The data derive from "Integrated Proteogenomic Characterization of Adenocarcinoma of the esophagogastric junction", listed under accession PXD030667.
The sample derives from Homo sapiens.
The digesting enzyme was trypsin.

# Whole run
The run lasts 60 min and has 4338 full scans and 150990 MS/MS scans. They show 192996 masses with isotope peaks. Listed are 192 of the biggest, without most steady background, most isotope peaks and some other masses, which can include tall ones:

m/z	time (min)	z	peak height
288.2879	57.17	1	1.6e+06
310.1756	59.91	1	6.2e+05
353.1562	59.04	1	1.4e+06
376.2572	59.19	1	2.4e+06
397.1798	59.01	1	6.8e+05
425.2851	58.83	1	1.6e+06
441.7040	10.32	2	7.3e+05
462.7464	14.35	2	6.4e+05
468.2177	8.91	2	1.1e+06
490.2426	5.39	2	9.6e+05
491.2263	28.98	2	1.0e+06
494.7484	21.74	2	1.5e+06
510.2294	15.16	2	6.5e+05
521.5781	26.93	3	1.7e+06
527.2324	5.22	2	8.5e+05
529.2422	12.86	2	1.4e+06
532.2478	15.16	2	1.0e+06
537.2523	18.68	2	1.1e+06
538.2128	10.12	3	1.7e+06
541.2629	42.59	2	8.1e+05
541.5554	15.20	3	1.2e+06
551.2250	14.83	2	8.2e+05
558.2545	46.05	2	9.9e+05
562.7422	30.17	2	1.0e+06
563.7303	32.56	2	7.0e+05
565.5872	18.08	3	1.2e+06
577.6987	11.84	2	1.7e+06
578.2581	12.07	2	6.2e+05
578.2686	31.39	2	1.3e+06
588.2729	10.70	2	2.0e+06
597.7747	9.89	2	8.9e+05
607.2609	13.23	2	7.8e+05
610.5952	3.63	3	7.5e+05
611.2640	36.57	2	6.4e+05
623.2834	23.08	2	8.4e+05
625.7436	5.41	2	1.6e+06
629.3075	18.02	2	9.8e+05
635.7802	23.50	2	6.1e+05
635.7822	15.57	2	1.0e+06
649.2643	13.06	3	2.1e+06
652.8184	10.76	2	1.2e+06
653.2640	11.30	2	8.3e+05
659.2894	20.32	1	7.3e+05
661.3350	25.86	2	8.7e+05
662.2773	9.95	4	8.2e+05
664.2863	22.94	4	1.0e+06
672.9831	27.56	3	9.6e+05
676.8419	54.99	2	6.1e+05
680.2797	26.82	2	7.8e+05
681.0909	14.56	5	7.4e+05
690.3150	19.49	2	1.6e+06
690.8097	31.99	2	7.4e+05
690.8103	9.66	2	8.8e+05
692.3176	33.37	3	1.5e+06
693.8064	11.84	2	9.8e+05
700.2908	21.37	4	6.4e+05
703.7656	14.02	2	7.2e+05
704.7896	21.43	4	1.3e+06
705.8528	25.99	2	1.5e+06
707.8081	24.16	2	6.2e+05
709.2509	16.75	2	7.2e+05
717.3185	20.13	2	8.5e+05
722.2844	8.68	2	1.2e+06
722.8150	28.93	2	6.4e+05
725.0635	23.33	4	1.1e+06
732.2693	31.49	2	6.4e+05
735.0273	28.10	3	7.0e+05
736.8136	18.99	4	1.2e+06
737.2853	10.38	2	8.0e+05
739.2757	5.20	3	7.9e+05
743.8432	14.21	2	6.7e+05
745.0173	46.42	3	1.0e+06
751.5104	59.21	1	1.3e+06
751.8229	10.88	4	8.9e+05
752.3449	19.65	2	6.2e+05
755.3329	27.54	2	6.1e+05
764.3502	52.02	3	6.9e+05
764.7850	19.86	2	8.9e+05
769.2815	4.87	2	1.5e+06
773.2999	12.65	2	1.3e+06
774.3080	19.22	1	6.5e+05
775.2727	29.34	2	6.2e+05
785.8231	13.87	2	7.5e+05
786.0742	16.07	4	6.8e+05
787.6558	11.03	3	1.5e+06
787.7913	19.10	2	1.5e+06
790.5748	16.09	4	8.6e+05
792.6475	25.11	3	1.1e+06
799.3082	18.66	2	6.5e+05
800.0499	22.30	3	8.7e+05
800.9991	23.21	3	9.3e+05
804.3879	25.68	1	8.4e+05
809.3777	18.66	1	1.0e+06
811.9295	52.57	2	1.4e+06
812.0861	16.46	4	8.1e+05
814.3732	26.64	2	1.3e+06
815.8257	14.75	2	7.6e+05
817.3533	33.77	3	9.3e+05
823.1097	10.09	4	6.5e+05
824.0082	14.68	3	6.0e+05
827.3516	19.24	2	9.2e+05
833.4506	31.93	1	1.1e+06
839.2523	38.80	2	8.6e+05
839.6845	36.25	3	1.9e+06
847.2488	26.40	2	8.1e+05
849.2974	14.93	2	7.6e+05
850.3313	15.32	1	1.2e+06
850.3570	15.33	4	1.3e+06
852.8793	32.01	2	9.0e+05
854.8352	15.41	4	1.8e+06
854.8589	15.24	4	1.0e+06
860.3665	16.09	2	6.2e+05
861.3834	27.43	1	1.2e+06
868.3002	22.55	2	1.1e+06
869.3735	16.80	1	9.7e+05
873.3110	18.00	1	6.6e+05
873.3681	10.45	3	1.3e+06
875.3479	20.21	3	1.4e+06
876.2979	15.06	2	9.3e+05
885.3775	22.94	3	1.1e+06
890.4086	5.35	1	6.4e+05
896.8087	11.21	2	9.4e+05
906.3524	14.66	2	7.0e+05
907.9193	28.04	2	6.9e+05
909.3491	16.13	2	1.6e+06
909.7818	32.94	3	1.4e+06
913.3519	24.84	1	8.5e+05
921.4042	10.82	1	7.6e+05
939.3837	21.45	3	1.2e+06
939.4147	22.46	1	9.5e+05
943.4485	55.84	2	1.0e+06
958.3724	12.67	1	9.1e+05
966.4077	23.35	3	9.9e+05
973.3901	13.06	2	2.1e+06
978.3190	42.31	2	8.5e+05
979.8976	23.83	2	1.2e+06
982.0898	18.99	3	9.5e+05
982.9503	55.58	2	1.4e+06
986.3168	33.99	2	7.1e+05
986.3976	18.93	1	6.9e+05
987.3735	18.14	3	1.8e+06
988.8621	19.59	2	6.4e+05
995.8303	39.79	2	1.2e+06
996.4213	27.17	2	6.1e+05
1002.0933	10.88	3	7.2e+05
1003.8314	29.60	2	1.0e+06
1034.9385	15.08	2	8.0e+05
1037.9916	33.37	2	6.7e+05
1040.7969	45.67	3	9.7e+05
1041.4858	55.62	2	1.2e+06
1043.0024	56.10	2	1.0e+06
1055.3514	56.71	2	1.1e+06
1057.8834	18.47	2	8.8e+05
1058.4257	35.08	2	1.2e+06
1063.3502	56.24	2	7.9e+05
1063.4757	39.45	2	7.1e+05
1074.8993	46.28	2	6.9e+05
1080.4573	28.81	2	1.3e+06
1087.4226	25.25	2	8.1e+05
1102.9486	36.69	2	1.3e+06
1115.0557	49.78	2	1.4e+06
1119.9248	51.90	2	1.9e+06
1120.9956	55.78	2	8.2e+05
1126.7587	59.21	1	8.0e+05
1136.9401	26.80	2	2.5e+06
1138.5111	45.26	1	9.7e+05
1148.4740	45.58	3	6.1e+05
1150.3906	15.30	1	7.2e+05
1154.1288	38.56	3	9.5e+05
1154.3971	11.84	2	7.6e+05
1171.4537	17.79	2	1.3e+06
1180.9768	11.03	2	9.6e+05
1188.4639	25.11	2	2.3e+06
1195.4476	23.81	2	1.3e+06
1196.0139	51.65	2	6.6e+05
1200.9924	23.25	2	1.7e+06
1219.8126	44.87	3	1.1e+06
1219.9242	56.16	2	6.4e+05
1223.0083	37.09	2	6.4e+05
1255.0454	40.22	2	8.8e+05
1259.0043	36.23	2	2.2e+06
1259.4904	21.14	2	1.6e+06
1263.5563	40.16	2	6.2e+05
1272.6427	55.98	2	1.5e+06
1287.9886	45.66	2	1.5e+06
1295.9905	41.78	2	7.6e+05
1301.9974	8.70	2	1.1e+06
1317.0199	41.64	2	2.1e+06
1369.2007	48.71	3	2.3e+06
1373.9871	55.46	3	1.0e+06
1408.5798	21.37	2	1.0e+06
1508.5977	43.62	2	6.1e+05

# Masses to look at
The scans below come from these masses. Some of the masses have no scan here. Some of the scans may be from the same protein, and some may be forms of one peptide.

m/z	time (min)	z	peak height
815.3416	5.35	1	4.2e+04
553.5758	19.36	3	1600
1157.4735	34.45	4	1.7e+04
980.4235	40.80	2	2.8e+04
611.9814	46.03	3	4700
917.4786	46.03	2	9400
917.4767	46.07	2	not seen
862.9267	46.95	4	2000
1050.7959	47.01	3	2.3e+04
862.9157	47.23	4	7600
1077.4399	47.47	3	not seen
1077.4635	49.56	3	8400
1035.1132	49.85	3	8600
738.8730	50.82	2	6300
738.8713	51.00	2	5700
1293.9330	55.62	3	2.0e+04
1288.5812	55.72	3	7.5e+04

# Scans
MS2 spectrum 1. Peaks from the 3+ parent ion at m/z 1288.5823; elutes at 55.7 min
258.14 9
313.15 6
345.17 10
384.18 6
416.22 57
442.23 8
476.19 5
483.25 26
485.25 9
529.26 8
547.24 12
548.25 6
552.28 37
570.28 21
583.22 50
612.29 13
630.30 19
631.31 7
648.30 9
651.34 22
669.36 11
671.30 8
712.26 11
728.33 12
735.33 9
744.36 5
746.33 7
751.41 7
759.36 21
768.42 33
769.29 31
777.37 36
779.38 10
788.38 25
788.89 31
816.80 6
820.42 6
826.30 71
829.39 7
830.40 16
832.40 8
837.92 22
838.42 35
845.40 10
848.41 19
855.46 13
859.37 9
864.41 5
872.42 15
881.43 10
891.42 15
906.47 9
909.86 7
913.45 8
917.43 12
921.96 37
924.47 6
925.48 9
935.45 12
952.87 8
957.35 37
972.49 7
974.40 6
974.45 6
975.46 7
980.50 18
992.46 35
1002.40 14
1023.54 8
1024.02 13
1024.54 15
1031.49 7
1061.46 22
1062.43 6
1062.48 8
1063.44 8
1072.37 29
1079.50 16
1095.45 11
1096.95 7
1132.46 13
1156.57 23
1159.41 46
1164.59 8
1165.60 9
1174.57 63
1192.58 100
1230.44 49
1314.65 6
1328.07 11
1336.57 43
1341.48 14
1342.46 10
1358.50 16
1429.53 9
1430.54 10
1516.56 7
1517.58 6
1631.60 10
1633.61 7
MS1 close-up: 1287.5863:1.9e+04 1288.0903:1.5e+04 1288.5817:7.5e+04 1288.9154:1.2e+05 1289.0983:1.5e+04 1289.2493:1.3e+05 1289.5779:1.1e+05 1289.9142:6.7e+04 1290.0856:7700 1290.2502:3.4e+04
Leading candidate: SAVSPSTFNTSIPTNAVSVVSSVDSAQASDMGGES(+79.97)PGSR
Conf.: near certain, 99%
Runners-up: none found
Labelled peaks:
y4	416.22
y5	583.22
y6	712.26
y7	769.29
y8	826.30
y9	957.35
y10	1072.37
y11	1159.41
y12	1230.44
y13	1358.50
y14	1429.53
y15	1516.56
y16	1631.60
y19^2	952.87
y20^2	1002.40
y22^2	1095.45
y27^2	1336.57
b3	258.14
b4	345.17
b5	442.23
b6	529.26
b7	630.30
b8	777.37
b9	891.42
b10	992.46
b11	1079.50
b12	1192.58
y5-H3PO4	485.25
y7-H3PO4	671.30
y8-H3PO4	728.33
y9-H3PO4	859.37
y10-H3PO4	974.40
y12-H3PO4	1132.46
y13-NH3	1341.48
y27-NH3^2	1328.07
b7-H2O	612.29
b8-H2O	759.36
b10-H2O	974.45
b11-NH3	1062.48
b12-H2O	1174.57
a12	1164.59
internal-PTN	313.15
internal-PTNA	384.18
internal-PTNAV	483.25
internal-PTNAVS	570.28
internal-PSTFNT	648.30
b10-H2O 13C	975.46
a12 13C	1165.60
y14 13C	1430.54

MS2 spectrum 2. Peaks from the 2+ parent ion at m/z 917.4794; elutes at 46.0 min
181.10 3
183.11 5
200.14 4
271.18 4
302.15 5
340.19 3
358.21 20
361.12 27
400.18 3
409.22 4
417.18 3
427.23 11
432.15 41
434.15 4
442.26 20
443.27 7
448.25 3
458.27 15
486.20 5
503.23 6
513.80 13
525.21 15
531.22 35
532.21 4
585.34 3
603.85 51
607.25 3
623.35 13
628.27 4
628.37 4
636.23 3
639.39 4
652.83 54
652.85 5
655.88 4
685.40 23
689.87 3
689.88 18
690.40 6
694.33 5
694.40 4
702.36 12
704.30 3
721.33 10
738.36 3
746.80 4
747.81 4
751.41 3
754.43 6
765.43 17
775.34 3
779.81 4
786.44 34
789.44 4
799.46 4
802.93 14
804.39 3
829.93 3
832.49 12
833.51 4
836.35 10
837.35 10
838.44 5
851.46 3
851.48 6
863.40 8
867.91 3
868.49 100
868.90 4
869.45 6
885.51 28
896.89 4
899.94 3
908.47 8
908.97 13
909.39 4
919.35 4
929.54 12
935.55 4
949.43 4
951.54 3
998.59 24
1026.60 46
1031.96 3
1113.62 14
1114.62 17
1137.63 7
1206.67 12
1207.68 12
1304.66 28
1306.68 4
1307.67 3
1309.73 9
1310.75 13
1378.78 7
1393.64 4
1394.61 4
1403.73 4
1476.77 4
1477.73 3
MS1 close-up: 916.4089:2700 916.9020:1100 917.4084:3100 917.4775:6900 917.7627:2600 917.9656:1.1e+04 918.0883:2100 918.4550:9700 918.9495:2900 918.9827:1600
Leading candidate: SAAKS(+79.97)PVDIVTGGISPVR
Conf.: near certain, 99%
Runners-up: none found
Labelled peaks:
y4	458.27
y6	628.37
y7	685.40
y8	786.44
y9	885.51
y9^2	443.27
y10	998.59
y11	1113.62
y13	1309.73
y14	1476.77
y15^2	802.93
y16^2	838.44
b4	358.21
b5	525.21
b7	721.33
b8	836.35
b9	949.43
y14-H3PO4	1378.78
y14-H3PO4^2	689.88
y16-H3PO4^2	789.44
y16-NH3^2	829.93
b5-H3PO4	427.23
b7-H3PO4	623.35
b7-NH3	704.30
b9-H3PO4	851.46
parent-H3PO4^2	868.49
parent-H2O^2	908.47
parent-NH3^2	908.97
b8 13C	837.35
y11 13C	1114.62

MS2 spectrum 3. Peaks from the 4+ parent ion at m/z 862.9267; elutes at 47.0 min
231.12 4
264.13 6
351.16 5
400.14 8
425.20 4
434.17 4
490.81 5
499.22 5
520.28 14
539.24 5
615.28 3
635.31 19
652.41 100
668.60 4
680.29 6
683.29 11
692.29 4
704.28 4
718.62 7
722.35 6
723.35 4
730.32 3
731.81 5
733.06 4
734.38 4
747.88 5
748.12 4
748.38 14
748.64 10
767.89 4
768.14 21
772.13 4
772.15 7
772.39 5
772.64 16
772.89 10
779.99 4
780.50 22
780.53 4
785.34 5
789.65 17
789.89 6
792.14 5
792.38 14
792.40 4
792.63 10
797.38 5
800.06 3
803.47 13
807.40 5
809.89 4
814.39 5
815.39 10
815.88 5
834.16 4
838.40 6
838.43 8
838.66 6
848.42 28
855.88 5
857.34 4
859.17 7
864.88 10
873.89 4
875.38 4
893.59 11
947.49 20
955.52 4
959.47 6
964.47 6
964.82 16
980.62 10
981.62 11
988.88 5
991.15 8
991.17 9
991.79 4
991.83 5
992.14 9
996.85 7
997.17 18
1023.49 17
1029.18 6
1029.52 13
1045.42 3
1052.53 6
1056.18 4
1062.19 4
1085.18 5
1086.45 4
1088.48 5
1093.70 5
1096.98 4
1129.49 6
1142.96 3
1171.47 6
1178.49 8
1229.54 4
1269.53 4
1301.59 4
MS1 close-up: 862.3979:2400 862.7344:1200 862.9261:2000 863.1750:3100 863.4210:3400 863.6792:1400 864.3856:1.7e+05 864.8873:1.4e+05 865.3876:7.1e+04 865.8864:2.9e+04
Leading candidate: VPS(+79.97)PPPTGDDGGGGGREETPTEGGALSLKPGLPIR
Conf.: toss-up, 60%
Runners-up: VPSPPPTGDDGGGGGREET(+79.97)PTEGGALSLKPGLPIR - long shot, 25%; VPSPPPT(+79.97)GDDGGGGGREETPTEGGALSLKPGLPIR - long shot, 5%
The peaks do not settle the modification site.
Labelled peaks, assuming the first:
y6	652.41
y7	780.50
y8	893.59
y9	980.62
y9^2	490.81
y10	1093.70
y16^2	803.47
y30^3	964.47
y32^3	1029.18
b24^2	1142.96
b25^2	1178.49
b25-H3PO4^2	1129.49
b27-H3PO4^2	1229.54
b27-H2O^2	1269.53
parent-H3PO4^4	838.43
y9 13C	981.62
y32^3 13C	1029.52

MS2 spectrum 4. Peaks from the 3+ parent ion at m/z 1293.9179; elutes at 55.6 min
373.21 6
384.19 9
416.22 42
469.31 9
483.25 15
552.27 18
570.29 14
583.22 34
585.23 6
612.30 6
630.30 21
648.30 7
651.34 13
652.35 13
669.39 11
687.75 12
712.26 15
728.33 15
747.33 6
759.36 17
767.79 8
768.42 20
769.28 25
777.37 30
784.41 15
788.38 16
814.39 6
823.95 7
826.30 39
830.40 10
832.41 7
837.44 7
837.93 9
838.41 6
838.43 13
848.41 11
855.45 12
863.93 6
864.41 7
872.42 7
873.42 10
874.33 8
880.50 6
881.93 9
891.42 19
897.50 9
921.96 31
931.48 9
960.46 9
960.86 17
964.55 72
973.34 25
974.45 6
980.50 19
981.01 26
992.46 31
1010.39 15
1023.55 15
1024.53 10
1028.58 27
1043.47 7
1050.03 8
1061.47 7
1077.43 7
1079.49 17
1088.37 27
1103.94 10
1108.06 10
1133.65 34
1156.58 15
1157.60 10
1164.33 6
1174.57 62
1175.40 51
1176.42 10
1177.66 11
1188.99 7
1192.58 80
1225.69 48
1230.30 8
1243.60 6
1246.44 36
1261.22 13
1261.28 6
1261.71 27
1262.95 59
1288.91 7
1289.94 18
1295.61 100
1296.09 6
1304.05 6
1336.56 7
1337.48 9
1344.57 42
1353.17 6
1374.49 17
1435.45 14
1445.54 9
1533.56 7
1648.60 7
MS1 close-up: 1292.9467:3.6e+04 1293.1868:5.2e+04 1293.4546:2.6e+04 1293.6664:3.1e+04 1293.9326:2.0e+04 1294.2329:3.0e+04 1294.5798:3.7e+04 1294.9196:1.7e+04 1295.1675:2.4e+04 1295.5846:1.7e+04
Compared with scan 1, this peptide measures about 16.01 Da heavier. The peaks in common include that scan's b10, b11, b12, y4, y5, y6, y7 and y8. Moved by the same mass: scan 1's y9 to 973.34, y10 to 1088.37, y11 to 1175.40, y12 to 1246.44, y13 to 1374.49.
Leading candidate: SAVSPSTFNTSIPTNAVSVVSSVDSAQASDM(+15.99)GGES(+79.97)PGSR
Conf.: near certain, 99%
Runners-up: none found
Labelled peaks:
y4	416.22
y5	583.22
y6	712.26
y7	769.28
y8	826.30
y9	973.34
y10	1088.37
y11	1175.40
y12	1246.44
y13	1374.49
y13^2	687.75
y14	1445.54
y19^2	960.86
y20^2	1010.39
y27^2	1344.57
b7	630.30
b8	777.37
b9	891.42
b10	992.46
b11	1079.49
b12	1192.58
y8-H3PO4	728.33
y11-H3PO4	1077.43
b7-H2O	612.30
b8-H2O	759.36
b10-H2O	974.45
b11-H2O	1061.47
b12-H2O	1174.57
internal-SVVS	373.21
internal-PTNA	384.19
internal-PTNAV	483.25
internal-PTNAVS	570.29
internal-PSTFNT	648.30

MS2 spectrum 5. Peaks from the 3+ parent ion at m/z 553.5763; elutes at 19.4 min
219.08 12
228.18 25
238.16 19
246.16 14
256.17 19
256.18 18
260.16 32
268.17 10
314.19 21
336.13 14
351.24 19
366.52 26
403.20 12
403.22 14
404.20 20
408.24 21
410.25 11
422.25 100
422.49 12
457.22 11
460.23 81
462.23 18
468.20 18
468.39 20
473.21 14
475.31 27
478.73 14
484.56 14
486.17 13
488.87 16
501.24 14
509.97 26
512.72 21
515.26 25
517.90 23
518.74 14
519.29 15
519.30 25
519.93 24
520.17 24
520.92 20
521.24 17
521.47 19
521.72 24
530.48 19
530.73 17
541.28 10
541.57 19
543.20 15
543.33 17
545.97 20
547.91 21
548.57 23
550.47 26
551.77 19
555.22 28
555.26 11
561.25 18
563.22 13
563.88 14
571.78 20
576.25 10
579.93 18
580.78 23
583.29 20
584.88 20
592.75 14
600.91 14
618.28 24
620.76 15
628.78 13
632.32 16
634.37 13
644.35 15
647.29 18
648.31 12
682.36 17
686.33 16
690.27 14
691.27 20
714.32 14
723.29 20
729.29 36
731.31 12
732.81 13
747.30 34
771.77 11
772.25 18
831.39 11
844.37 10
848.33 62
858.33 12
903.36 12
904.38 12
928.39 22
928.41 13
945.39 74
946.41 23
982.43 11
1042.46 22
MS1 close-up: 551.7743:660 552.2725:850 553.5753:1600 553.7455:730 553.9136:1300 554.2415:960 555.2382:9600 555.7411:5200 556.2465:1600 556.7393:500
Leading candidate: RVPS(+79.97)PPPTGDDGGGGGR
Conf.: near certain, 99%
Runners-up: none found
Labelled peaks:
y5	403.20
y6	460.23
y8	690.27
y9	747.30
y10	848.33
y11	945.39
y11^2	473.21
y12	1042.46
y12^2	521.72
b2	256.17
b6	714.32
b12^2	628.78
y9-H2O	729.29
y11-NH3	928.39
y12-H2O^2	512.72
y13-H2O^2	561.25
b2-H2O	238.16
b4-H3PO4	422.25
b5-H3PO4	519.30
b5-H3PO4^2	260.16
a2	228.18
a6	686.33
parent-H3PO4^3	520.92
parent-NH3^3	547.91
internal-PPTGD	468.20
internal-PTGDDG	543.20

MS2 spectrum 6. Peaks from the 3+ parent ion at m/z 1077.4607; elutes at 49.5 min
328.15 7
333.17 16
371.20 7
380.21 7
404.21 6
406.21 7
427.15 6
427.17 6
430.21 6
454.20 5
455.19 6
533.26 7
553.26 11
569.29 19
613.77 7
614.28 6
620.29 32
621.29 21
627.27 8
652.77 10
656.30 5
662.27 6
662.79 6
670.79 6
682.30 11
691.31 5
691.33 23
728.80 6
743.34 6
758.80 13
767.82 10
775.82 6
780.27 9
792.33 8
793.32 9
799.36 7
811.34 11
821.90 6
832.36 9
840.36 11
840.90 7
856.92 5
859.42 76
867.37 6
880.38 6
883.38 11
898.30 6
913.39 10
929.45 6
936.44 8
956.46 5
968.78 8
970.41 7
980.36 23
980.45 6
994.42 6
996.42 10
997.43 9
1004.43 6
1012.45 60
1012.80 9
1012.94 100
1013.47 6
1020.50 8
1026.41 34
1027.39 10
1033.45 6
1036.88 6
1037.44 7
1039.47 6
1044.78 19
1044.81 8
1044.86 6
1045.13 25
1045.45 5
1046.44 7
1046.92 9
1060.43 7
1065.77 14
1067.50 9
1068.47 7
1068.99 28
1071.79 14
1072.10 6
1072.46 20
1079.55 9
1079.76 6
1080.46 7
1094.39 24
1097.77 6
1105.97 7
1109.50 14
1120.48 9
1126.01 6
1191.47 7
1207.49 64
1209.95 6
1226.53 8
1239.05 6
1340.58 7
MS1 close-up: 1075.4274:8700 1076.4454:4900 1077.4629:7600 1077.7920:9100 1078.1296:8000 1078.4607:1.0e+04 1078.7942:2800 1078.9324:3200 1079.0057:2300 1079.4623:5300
Leading candidate: VEGS(+79.97)PTEEANLPTELQDNSLS(+79.97)PAASEAGEK
Conf.: very likely, 85%
Runners-up: VEGSPT(+79.97)EEANLPTELQDNSLS(+79.97)PAASEAGEK - long shot, 10%
The peaks do not settle the modification site.
Labelled peaks, assuming the first:
y3	333.17
y4	404.21
y5	533.26
y6	620.29
y7	691.33
y9	859.42
y9^2	430.21
y10	1026.41
y12	1226.53
y12^2	613.77
y13	1340.58
y13^2	670.79
y15^2	792.33
y17^2	913.39
y19^2	1012.45
y20^2	1068.99
y21^2	1126.01
b7	780.27
b9	980.36
b10	1094.39
b11	1207.49
y13-NH3^2	662.27
y15-H3PO4^2	743.34
y16-NH3^2	840.36
b6-H3PO4	553.26
b7-H3PO4	682.30
b8-H3PO4	811.34
b10-H3PO4	996.42
b11-H3PO4	1109.50
parent-H3PO4^3	1044.81
parent-NH3^3	1071.79
internal-PTE	328.15
internal-PTELQ	569.29
y19^2 13C	1012.94

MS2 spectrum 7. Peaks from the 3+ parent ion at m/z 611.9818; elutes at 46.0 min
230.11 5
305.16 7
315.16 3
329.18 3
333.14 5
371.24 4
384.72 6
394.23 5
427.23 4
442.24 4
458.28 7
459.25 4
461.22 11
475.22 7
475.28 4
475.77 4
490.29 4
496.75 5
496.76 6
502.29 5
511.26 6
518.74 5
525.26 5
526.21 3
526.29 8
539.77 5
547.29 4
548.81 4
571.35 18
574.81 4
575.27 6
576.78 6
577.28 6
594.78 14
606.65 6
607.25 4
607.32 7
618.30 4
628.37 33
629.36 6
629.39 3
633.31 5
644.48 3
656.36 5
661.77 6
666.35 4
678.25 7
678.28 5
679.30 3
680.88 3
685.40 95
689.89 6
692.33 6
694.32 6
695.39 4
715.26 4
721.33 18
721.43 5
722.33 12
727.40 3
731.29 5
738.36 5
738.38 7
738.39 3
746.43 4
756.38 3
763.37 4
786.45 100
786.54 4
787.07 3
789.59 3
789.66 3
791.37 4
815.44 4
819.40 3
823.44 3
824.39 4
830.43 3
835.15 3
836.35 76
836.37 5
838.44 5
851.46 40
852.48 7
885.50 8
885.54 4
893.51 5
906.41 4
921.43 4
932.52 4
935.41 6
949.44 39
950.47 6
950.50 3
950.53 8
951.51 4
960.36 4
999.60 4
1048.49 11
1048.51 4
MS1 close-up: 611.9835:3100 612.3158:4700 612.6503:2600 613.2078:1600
Same neutral mass as scan 2, at another charge and at about the same time. Shared peaks include scan 2's b8, b9, y4, y6, y7, y8, y9 and y16^2.
Leading candidate: SAAKS(+79.97)PVDIVTGGISPVR
Conf.: near certain, 98%
Runners-up: none found
Labelled peaks:
y3	371.24
y4	458.28
y5	571.35
y6	628.37
y7	685.40
y8	786.45
y9	885.50
y16^2	838.44
b3	230.11
b7	721.33
b8	836.35
b9	949.44
b9^2	475.22
b10	1048.51
b11^2	575.27
b17^2	830.43
y8-H2O^2	384.72
y11-NH3^2	548.81
y14-H3PO4^2	689.89
b5-H3PO4	427.23
b8-H3PO4	738.38
b9-H3PO4	851.46
b10-H3PO4	950.53
b10-H3PO4^2	475.77
b11-H3PO4^2	526.29
b12-H2O^2	594.78
internal-VTGG	315.16

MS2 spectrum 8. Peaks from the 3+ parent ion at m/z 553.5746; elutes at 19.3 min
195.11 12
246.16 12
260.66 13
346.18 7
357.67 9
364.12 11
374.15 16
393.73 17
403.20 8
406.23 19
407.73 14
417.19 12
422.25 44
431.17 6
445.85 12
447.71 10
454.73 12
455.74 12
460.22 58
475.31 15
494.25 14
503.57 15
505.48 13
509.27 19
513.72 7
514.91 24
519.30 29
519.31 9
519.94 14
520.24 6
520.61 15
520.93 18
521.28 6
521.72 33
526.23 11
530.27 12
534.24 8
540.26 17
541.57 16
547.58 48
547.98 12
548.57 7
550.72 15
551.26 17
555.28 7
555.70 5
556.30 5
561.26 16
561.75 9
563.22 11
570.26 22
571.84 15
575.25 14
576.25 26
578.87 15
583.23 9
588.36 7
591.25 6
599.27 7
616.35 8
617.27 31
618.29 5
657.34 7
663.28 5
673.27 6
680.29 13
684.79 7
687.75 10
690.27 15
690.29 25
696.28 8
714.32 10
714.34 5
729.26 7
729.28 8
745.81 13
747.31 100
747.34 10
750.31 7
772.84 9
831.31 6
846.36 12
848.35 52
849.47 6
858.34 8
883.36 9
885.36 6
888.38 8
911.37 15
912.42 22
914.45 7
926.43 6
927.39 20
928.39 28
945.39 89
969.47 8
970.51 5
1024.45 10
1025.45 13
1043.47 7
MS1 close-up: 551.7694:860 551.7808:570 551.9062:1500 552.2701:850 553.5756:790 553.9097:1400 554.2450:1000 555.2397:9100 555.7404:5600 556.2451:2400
Same precursor as scan 5 and at about the same time. The peaks in common include that scan's y5, y6, y8, y9, y10, y11 and y12^2.
Leading candidate: RVPS(+79.97)PPPTGDDGGGGGR
Conf.: near certain, 99%
Runners-up: none found
Labelled peaks:
y4	346.18
y5	403.20
y6	460.22
y7	575.25
y8	690.29
y9	747.31
y9^2	374.15
y10	848.35
y11	945.39
y12^2	521.72
y13^2	570.26
b4	520.24
b5	617.27
b6	714.34
b6^2	357.67
b8	912.42
b9	969.47
y8-NH3	673.27
y9-H2O	729.28
y10-NH3	831.31
y11-H2O	927.39
y11-NH3	928.39
y12-H2O	1024.45
y12-NH3	1025.45
y13-H2O^2	561.26
y13-NH3^2	561.75
b4-H3PO4	422.25
b5-H3PO4	519.31
b5-H2O	599.27
b6-H3PO4	616.35
b8-H3PO4^2	407.73
b8-H2O^2	447.71
b10-NH3^2	534.24
b11-H2O^2	591.25
parent-H3PO4^3	520.93
parent-H2O^3	547.58
internal-PP	195.11

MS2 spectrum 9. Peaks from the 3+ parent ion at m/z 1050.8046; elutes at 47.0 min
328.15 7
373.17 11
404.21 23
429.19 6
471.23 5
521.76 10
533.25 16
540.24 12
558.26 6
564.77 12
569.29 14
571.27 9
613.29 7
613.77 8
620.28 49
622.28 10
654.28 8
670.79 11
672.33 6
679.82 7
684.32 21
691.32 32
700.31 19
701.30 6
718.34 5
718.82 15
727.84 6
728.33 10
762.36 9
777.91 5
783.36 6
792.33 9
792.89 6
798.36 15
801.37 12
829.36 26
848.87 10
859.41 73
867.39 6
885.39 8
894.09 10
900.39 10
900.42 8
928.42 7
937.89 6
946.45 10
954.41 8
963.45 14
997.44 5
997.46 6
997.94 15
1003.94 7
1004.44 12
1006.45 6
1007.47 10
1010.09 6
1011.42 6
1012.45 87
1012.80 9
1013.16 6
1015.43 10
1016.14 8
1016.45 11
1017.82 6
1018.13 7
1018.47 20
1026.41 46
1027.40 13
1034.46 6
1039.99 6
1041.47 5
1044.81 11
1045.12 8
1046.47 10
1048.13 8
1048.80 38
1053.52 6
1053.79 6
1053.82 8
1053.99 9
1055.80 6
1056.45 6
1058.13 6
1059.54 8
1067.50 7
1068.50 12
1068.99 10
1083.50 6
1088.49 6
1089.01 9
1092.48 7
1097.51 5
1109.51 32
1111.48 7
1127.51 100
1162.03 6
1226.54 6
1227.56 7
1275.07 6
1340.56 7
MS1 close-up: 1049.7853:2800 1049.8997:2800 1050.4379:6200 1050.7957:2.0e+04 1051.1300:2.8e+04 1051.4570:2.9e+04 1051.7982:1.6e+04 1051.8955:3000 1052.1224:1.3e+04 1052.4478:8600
Compared with scan 6, the neutral mass is about 79.97 Da lighter. Recurring here: scan 6's y9, y10, y12^2, y13, y13^2, y15^2, y19^2 and y20^2. Shifted by that mass: scan 6's b7 to 700.31, b9 to 900.39, b11 to 1127.51.
Leading candidate: VEGSPTEEANLPTELQDNSLS(+79.97)PAASEAGEK
Conf.: likely, 80%
Runners-up: VEGSPTEEANLPTELQDNS(+79.97)LSPAASEAGEK - long shot, 15%
The peaks do not settle the modification site.
Labelled peaks, assuming the first:
y4	404.21
y5	533.25
y6	620.28
y7	691.32
y8	762.36
y9	859.41
y10	1026.41
y12^2	613.77
y13	1340.56
y13^2	670.79
y15^2	792.33
y16^2	848.87
y19^2	1012.45
y20^2	1068.99
b4	373.17
b6	571.27
b7	700.31
b8	829.36
b9	900.39
b11	1127.51
y10-H3PO4	928.42
y19-H3PO4^2	963.45
y19-NH3^2	1003.94
b11-H2O	1109.51
parent-H3PO4^3	1018.13
parent-H2O^3	1044.81
parent-NH3^3	1045.12
internal-PTE	328.15
internal-PTELQ	569.29
internal-PTELQD	684.32
y19-NH3^2 13C	1004.44
parent-H3PO4^3 13C	1018.47

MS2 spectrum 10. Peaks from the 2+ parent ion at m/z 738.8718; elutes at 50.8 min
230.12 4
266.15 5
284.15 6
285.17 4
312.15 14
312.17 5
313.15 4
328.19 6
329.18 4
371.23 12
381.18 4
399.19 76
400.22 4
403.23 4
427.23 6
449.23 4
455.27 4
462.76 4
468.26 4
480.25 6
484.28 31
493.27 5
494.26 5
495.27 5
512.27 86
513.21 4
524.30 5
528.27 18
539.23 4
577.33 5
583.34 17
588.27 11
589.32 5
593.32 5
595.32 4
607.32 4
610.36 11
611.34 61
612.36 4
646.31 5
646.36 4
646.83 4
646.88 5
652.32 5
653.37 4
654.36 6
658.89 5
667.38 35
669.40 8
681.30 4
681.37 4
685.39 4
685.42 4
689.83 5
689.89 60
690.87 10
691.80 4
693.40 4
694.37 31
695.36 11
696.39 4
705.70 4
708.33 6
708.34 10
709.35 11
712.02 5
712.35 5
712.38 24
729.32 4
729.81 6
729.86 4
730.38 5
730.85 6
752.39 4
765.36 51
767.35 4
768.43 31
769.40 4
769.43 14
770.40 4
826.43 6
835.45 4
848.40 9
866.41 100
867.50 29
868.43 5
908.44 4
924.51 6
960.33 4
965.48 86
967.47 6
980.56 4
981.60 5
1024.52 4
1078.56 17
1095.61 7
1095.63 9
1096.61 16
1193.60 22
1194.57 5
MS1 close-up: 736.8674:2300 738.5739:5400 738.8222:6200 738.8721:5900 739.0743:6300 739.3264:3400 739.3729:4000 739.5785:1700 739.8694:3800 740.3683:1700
Leading candidate: SPVDIVTGGIS(+79.97)PVR
Conf.: near certain, 99%
Runners-up: none found
Labelled peaks:
y3	371.23
y6	708.34
y7	765.36
y8	866.41
y9	965.48
y10	1078.56
y12^2	646.83
y13^2	695.36
b4	399.19
b5	512.27
b6	611.34
b7	712.38
b8	769.40
b9	826.43
y6-H3PO4	610.36
y7-H3PO4	667.38
y8-H3PO4	768.43
y8-H2O	848.40
y9-H3PO4	867.50
y11-H3PO4	1095.61
y13-H3PO4^2	646.36
b3-H2O	266.15
b4-H2O	381.18
b5-H2O	494.26
b6-H2O	593.32
b7-H2O	694.37
a5	484.28
a6	583.34
parent-H3PO4^2	689.89
parent-H2O^2	729.86
internal-PVD	312.15
internal-TGGI	329.18
internal-PVDIV	524.30

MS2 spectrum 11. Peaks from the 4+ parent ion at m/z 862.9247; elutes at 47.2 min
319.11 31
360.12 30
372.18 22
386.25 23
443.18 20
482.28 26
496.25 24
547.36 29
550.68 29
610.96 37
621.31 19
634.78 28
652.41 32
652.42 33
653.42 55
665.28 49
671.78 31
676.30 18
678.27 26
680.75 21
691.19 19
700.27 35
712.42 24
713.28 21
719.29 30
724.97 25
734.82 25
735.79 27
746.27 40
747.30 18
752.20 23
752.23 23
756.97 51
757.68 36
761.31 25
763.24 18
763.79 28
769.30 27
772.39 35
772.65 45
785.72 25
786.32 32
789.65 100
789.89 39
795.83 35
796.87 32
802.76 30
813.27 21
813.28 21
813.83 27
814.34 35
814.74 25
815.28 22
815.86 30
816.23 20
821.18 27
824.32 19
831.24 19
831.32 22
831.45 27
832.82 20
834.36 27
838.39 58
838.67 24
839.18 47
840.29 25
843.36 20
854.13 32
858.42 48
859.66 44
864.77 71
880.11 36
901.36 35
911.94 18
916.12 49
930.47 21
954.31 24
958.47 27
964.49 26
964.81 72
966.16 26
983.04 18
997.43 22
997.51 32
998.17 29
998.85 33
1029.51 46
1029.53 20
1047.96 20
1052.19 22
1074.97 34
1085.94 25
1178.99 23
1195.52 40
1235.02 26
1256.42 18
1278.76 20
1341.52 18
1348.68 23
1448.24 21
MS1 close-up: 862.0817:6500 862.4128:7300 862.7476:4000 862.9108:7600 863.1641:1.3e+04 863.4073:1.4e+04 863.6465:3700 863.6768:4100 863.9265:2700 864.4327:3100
Leading candidate: VPS(+79.97)PPPTGDDGGGGGREETPTEGGALSLKPGLPIR
Conf.: toss-up, 45%
Runners-up: VPSPPPTGDDGGGGGREET(+79.97)PTEGGALSLKPGLPIR - long shot, 5%; VPSPPPT(+79.97)GDDGGGGGREETPTEGGALSLKPGLPIR - long shot, 5%; none of these - toss-up, 45%
The peaks do not settle the modification site.
Labelled peaks, assuming the first:
y6	652.41
y10^2	547.36
y13	1278.76
y19^2	983.04
y25^3	802.76
y30^3	964.49
b22^2	1085.94
b26^2	1235.02
parent-H2O^4	858.42

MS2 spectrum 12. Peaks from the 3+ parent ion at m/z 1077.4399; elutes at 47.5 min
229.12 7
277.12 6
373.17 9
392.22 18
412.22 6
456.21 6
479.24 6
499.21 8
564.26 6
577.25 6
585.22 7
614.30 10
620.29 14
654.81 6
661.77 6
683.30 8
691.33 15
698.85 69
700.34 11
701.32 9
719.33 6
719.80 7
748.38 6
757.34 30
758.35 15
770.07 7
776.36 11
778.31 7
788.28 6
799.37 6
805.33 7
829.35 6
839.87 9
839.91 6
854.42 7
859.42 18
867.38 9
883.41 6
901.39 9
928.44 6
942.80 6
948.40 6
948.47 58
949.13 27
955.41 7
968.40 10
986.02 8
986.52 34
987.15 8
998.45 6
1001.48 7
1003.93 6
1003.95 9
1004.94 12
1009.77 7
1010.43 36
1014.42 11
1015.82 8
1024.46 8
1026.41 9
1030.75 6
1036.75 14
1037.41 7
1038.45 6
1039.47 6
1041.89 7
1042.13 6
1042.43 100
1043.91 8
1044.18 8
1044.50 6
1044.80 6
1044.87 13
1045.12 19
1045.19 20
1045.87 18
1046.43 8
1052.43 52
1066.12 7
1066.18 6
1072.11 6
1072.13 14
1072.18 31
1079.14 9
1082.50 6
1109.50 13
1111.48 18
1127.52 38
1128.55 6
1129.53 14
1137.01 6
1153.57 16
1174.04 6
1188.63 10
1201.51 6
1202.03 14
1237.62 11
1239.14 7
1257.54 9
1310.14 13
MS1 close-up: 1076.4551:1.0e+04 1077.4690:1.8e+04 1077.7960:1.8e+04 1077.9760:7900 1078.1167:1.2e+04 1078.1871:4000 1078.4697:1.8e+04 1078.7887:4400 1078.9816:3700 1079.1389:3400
Same precursor as scan 6, but 2 min earlier. A modification may sit on another residue here, which would move the fragments between the two sites. Recurring here: scan 6's y6, y7, y9 and y10.
Leading candidate: VEGSPTEEANLPTELQDNS(+79.97)LS(+79.97)PAASEAGEK
Conf.: likely, 75%
Runners-up: VEGSPTEEANLPT(+79.97)ELQDNSLS(+79.97)PAASEAGEK - long shot, 15%
The peaks do not settle the modification site.
Labelled peaks, assuming the first:
y6	620.29
y7	691.33
y9	859.42
y10	1026.41
y19^2	1052.43
y22^2	1201.51
b2	229.12
b10	1014.42
b11	1127.52
y10-H3PO4	928.44
y16-H3PO4^2	839.87
y19-NH3^2	1043.91
b11-H2O	1109.50
parent-H3PO4^3	1044.80

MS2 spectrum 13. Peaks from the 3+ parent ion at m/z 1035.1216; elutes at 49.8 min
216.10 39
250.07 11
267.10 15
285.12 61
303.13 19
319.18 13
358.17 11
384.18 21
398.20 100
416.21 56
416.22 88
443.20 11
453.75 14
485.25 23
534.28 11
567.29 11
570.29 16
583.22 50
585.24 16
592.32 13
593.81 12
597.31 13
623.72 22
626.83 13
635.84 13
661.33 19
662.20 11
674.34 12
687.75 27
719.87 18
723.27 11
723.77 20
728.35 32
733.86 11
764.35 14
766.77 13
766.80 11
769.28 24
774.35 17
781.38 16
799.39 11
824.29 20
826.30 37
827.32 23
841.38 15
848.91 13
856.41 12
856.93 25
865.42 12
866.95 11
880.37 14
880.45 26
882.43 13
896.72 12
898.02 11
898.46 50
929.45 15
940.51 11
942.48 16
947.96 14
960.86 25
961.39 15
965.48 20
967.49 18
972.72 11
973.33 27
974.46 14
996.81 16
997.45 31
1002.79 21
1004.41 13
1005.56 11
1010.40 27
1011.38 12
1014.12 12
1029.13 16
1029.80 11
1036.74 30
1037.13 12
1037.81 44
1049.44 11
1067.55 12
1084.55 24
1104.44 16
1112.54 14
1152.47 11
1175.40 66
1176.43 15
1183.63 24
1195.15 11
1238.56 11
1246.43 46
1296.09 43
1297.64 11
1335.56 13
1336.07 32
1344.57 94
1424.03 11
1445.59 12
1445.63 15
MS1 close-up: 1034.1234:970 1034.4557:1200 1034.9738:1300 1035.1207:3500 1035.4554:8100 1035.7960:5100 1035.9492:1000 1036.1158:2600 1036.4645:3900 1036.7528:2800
Compared with scan 4, this peptide measures about 776.39 Da lighter. Shared peaks include scan 4's y8, y9, y11, y12, y13^2, y19^2, y20^2 and y27^2.
Leading candidate: NTSIPTNAVSVVSSVDSAQASDM(+15.99)GGES(+79.97)PGSR
Conf.: near certain, 99%
Runners-up: none found
Labelled peaks:
y3	319.18
y4	416.22
y5	583.22
y7	769.28
y8	826.30
y9	973.33
y11	1175.40
y12	1246.43
y12^2	623.72
y13^2	687.75
y14^2	723.27
y15^2	766.80
y16^2	824.29
y19^2	960.86
y20^2	1010.40
y27^2	1344.57
b2	216.10
b3	303.13
b4	416.21
b7	728.35
b8	799.39
b9	898.46
b11	1084.55
b12	1183.63
y5-H3PO4	485.25
y27-H2O^2	1335.56
y27-NH3^2	1336.07
b3-H2O	285.12
b4-H2O	398.20
b8-H2O	781.38
b9-H2O	880.45
b10-H2O	967.49
b11-NH3	1067.55
parent-H2O^3	1029.13
internal-SAQA	358.17
internal-PTNA	384.18

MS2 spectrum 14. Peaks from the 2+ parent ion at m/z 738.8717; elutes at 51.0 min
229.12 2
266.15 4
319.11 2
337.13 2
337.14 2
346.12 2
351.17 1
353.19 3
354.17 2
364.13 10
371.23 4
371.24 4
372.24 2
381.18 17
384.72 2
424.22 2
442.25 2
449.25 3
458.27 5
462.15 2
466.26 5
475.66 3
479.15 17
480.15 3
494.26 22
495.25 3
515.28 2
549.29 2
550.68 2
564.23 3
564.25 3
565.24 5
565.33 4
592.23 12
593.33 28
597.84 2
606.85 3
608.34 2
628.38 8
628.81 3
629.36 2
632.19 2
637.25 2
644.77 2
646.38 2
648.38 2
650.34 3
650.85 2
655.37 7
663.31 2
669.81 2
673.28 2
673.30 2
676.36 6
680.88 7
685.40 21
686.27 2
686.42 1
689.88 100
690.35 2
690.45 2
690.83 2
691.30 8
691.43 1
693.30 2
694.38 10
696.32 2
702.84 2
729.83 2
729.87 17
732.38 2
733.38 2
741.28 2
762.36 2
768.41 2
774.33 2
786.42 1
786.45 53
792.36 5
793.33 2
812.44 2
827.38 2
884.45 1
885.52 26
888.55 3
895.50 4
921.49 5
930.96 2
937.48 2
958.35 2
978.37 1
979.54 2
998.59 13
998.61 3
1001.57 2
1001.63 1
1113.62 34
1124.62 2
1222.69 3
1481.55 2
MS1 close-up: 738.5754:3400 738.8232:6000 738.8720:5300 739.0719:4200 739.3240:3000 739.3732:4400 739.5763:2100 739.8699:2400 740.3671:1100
Against scan 7, this peptide measures about 357.19 Da lighter. Shared peaks include scan 7's y3, y4, y6, y7, y8 and y9. Shifted by that mass: scan 7's b7 to 364.13 (b3 here), b8 to 479.15 (b4 here), b9 to 592.23 (b5 here).
Leading candidate: S(+79.97)PVDIVTGGISPVR
Conf.: near certain, 99%
Runners-up: none found
Labelled peaks:
y3	371.24
y4	458.27
y6	628.38
y7	685.40
y8	786.45
y9	885.52
y10	998.59
y11	1113.62
y12^2	606.85
y13^2	655.37
b3	364.13
b4	479.15
b5	592.23
b6	691.30
b7	792.36
y8-H2O^2	384.72
y12-H2O^2	597.84
y13-H2O^2	646.38
b3-H3PO4	266.15
b3-H2O	346.12
b4-H3PO4	381.18
b5-H3PO4	494.26
b6-H3PO4	593.33
b6-H2O	673.30
b7-H3PO4	694.38
b7-H2O	774.33
b10-H3PO4	921.49
a6	663.31
parent-H3PO4^2	689.88
parent-H2O^2	729.87
internal-IVTG	371.23

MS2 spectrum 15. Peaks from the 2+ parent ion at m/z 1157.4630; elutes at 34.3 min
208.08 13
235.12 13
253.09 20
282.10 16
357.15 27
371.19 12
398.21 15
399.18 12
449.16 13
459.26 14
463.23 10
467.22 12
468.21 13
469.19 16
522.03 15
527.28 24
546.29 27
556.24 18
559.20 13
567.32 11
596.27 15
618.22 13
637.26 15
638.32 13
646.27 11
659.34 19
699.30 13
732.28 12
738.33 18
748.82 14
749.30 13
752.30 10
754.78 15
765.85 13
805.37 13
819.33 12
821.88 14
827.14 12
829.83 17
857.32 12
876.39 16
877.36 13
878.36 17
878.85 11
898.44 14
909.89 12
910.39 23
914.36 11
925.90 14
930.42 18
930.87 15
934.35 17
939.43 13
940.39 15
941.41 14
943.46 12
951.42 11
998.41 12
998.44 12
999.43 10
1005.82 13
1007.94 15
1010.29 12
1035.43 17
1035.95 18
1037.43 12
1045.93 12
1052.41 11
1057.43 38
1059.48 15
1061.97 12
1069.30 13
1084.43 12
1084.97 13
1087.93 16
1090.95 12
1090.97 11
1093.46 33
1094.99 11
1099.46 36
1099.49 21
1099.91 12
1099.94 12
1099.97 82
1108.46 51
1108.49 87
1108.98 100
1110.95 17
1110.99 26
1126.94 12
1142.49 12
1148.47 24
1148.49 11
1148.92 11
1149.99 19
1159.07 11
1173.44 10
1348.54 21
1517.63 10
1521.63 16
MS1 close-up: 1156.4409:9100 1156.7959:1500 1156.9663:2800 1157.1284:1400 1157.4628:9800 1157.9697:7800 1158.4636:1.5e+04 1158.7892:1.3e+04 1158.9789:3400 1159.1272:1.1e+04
Leading candidate: DSPVC(+57.02)PHFTTN(+0.98)GNENSS(+79.97)IEK
Conf.: toss-up, 45%
Runners-up: DSPVC(+57.02)PHFTTNGN(+0.98)ENSS(+79.97)IEK - long shot, 5%; none of these - toss-up, 50%
Labelled peaks, assuming the first:
y4	556.24
y9	1057.43
y11^2	637.26
y13	1521.63
y14^2	829.83
y15^2	878.36
y19^2	1099.97
b4	399.18
b8	940.39
b10	1142.49
b19^2	1084.43
y6-H3PO4	659.34
y13-H2O^2	752.30
y19-H2O^2	1090.95
b3-H2O	282.10
b17-H3PO4^2	914.36
b19-H3PO4^2	1035.43
parent-H3PO4^2	1108.49
parent-H2O^2	1148.47

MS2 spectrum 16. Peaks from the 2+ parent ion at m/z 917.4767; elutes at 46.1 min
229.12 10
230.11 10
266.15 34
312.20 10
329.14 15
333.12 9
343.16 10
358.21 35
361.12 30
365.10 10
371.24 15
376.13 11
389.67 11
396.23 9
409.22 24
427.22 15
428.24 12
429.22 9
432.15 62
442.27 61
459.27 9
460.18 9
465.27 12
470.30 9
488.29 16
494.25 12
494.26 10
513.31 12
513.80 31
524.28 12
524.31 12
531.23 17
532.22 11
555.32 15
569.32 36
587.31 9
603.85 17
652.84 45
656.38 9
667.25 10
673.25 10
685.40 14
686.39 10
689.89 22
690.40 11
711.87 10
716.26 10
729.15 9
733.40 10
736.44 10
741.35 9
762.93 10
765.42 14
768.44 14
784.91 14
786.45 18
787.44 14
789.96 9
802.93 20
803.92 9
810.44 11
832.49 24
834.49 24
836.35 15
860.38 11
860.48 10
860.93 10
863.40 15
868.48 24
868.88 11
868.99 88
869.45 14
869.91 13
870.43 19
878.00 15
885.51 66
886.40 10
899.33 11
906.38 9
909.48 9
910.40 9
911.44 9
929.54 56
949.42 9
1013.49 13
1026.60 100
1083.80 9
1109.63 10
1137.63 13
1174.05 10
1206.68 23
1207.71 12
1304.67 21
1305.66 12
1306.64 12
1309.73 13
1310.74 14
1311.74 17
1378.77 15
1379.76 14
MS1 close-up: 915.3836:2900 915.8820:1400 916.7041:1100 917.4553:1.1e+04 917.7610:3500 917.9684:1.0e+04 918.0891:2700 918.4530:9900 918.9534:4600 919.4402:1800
Same precursor as scan 2 and at about the same time. The peaks in common include that scan's b4, b8, b9, y7, y8, y9, y13 and y15^2.
Leading candidate: SAAKS(+79.97)PVDIVTGGISPVR
Conf.: near certain, 99%
Runners-up: none found
Labelled peaks:
y3	371.24
y7	685.40
y8	786.45
y9	885.51
y13	1309.73
y15^2	802.93
b3	230.11
b4	358.21
b8	836.35
b9	949.42
y8-H2O	768.44
y14-H3PO4	1378.77
y14-H3PO4^2	689.89
b6-H3PO4	524.28
parent-H3PO4^2	868.48
y13 13C	1310.74
y13 13C2	1311.74

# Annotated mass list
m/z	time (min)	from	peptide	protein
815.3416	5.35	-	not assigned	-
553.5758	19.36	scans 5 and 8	RVPS(+79.97)PPPTGDDGGGGGR	LRBA
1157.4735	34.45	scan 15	DSPVC(+57.02)PHFTTN(+0.98)GNENSS(+79.97)IEK (only a guess)	LRBA, if the peptide is right
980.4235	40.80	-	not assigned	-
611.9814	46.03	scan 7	SAAKS(+79.97)PVDIVTGGISPVR	LRBA
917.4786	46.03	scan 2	SAAKS(+79.97)PVDIVTGGISPVR	LRBA
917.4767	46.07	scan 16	SAAKS(+79.97)PVDIVTGGISPVR	LRBA
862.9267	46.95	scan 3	VPS(+79.97)PPPTGDDGGGGGREETPTEGGALSLKPGLPIR (site uncertain)	LRBA
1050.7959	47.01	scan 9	VEGSPTEEANLPTELQDNSLS(+79.97)PAASEAGEK (site uncertain)	LRBA
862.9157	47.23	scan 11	VPS(+79.97)PPPTGDDGGGGGREETPTEGGALSLKPGLPIR (only a guess)	LRBA, if the peptide is right
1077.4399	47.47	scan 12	VEGSPTEEANLPTELQDNS(+79.97)LS(+79.97)PAASEAGEK (site uncertain)	LRBA
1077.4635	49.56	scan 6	VEGS(+79.97)PTEEANLPTELQDNSLS(+79.97)PAASEAGEK (site uncertain)	LRBA
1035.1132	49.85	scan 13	NTSIPTNAVSVVSSVDSAQASDM(+15.99)GGES(+79.97)PGSR	LRBA
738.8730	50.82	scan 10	SPVDIVTGGIS(+79.97)PVR	LRBA
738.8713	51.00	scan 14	S(+79.97)PVDIVTGGISPVR	LRBA
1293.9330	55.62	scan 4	SAVSPSTFNTSIPTNAVSVVSSVDSAQASDM(+15.99)GGES(+79.97)PGSR	LRBA
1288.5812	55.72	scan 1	SAVSPSTFNTSIPTNAVSVVSSVDSAQASDMGGES(+79.97)PGSR	LRBA

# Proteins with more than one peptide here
- Scans 1, 2, 3, 4, 5, 6, 7, 8, 9, 10, 12, 13, 14 and 16: 7 peptides of Lipopolysaccharide-responsive and beige-like anchor protein (LRBA, P50851). These scans cover residues 7-42, 1115-1144, 1484-1501 and 1733-1771 of its 2863 residues. Scans 11 and 15 may belong here too.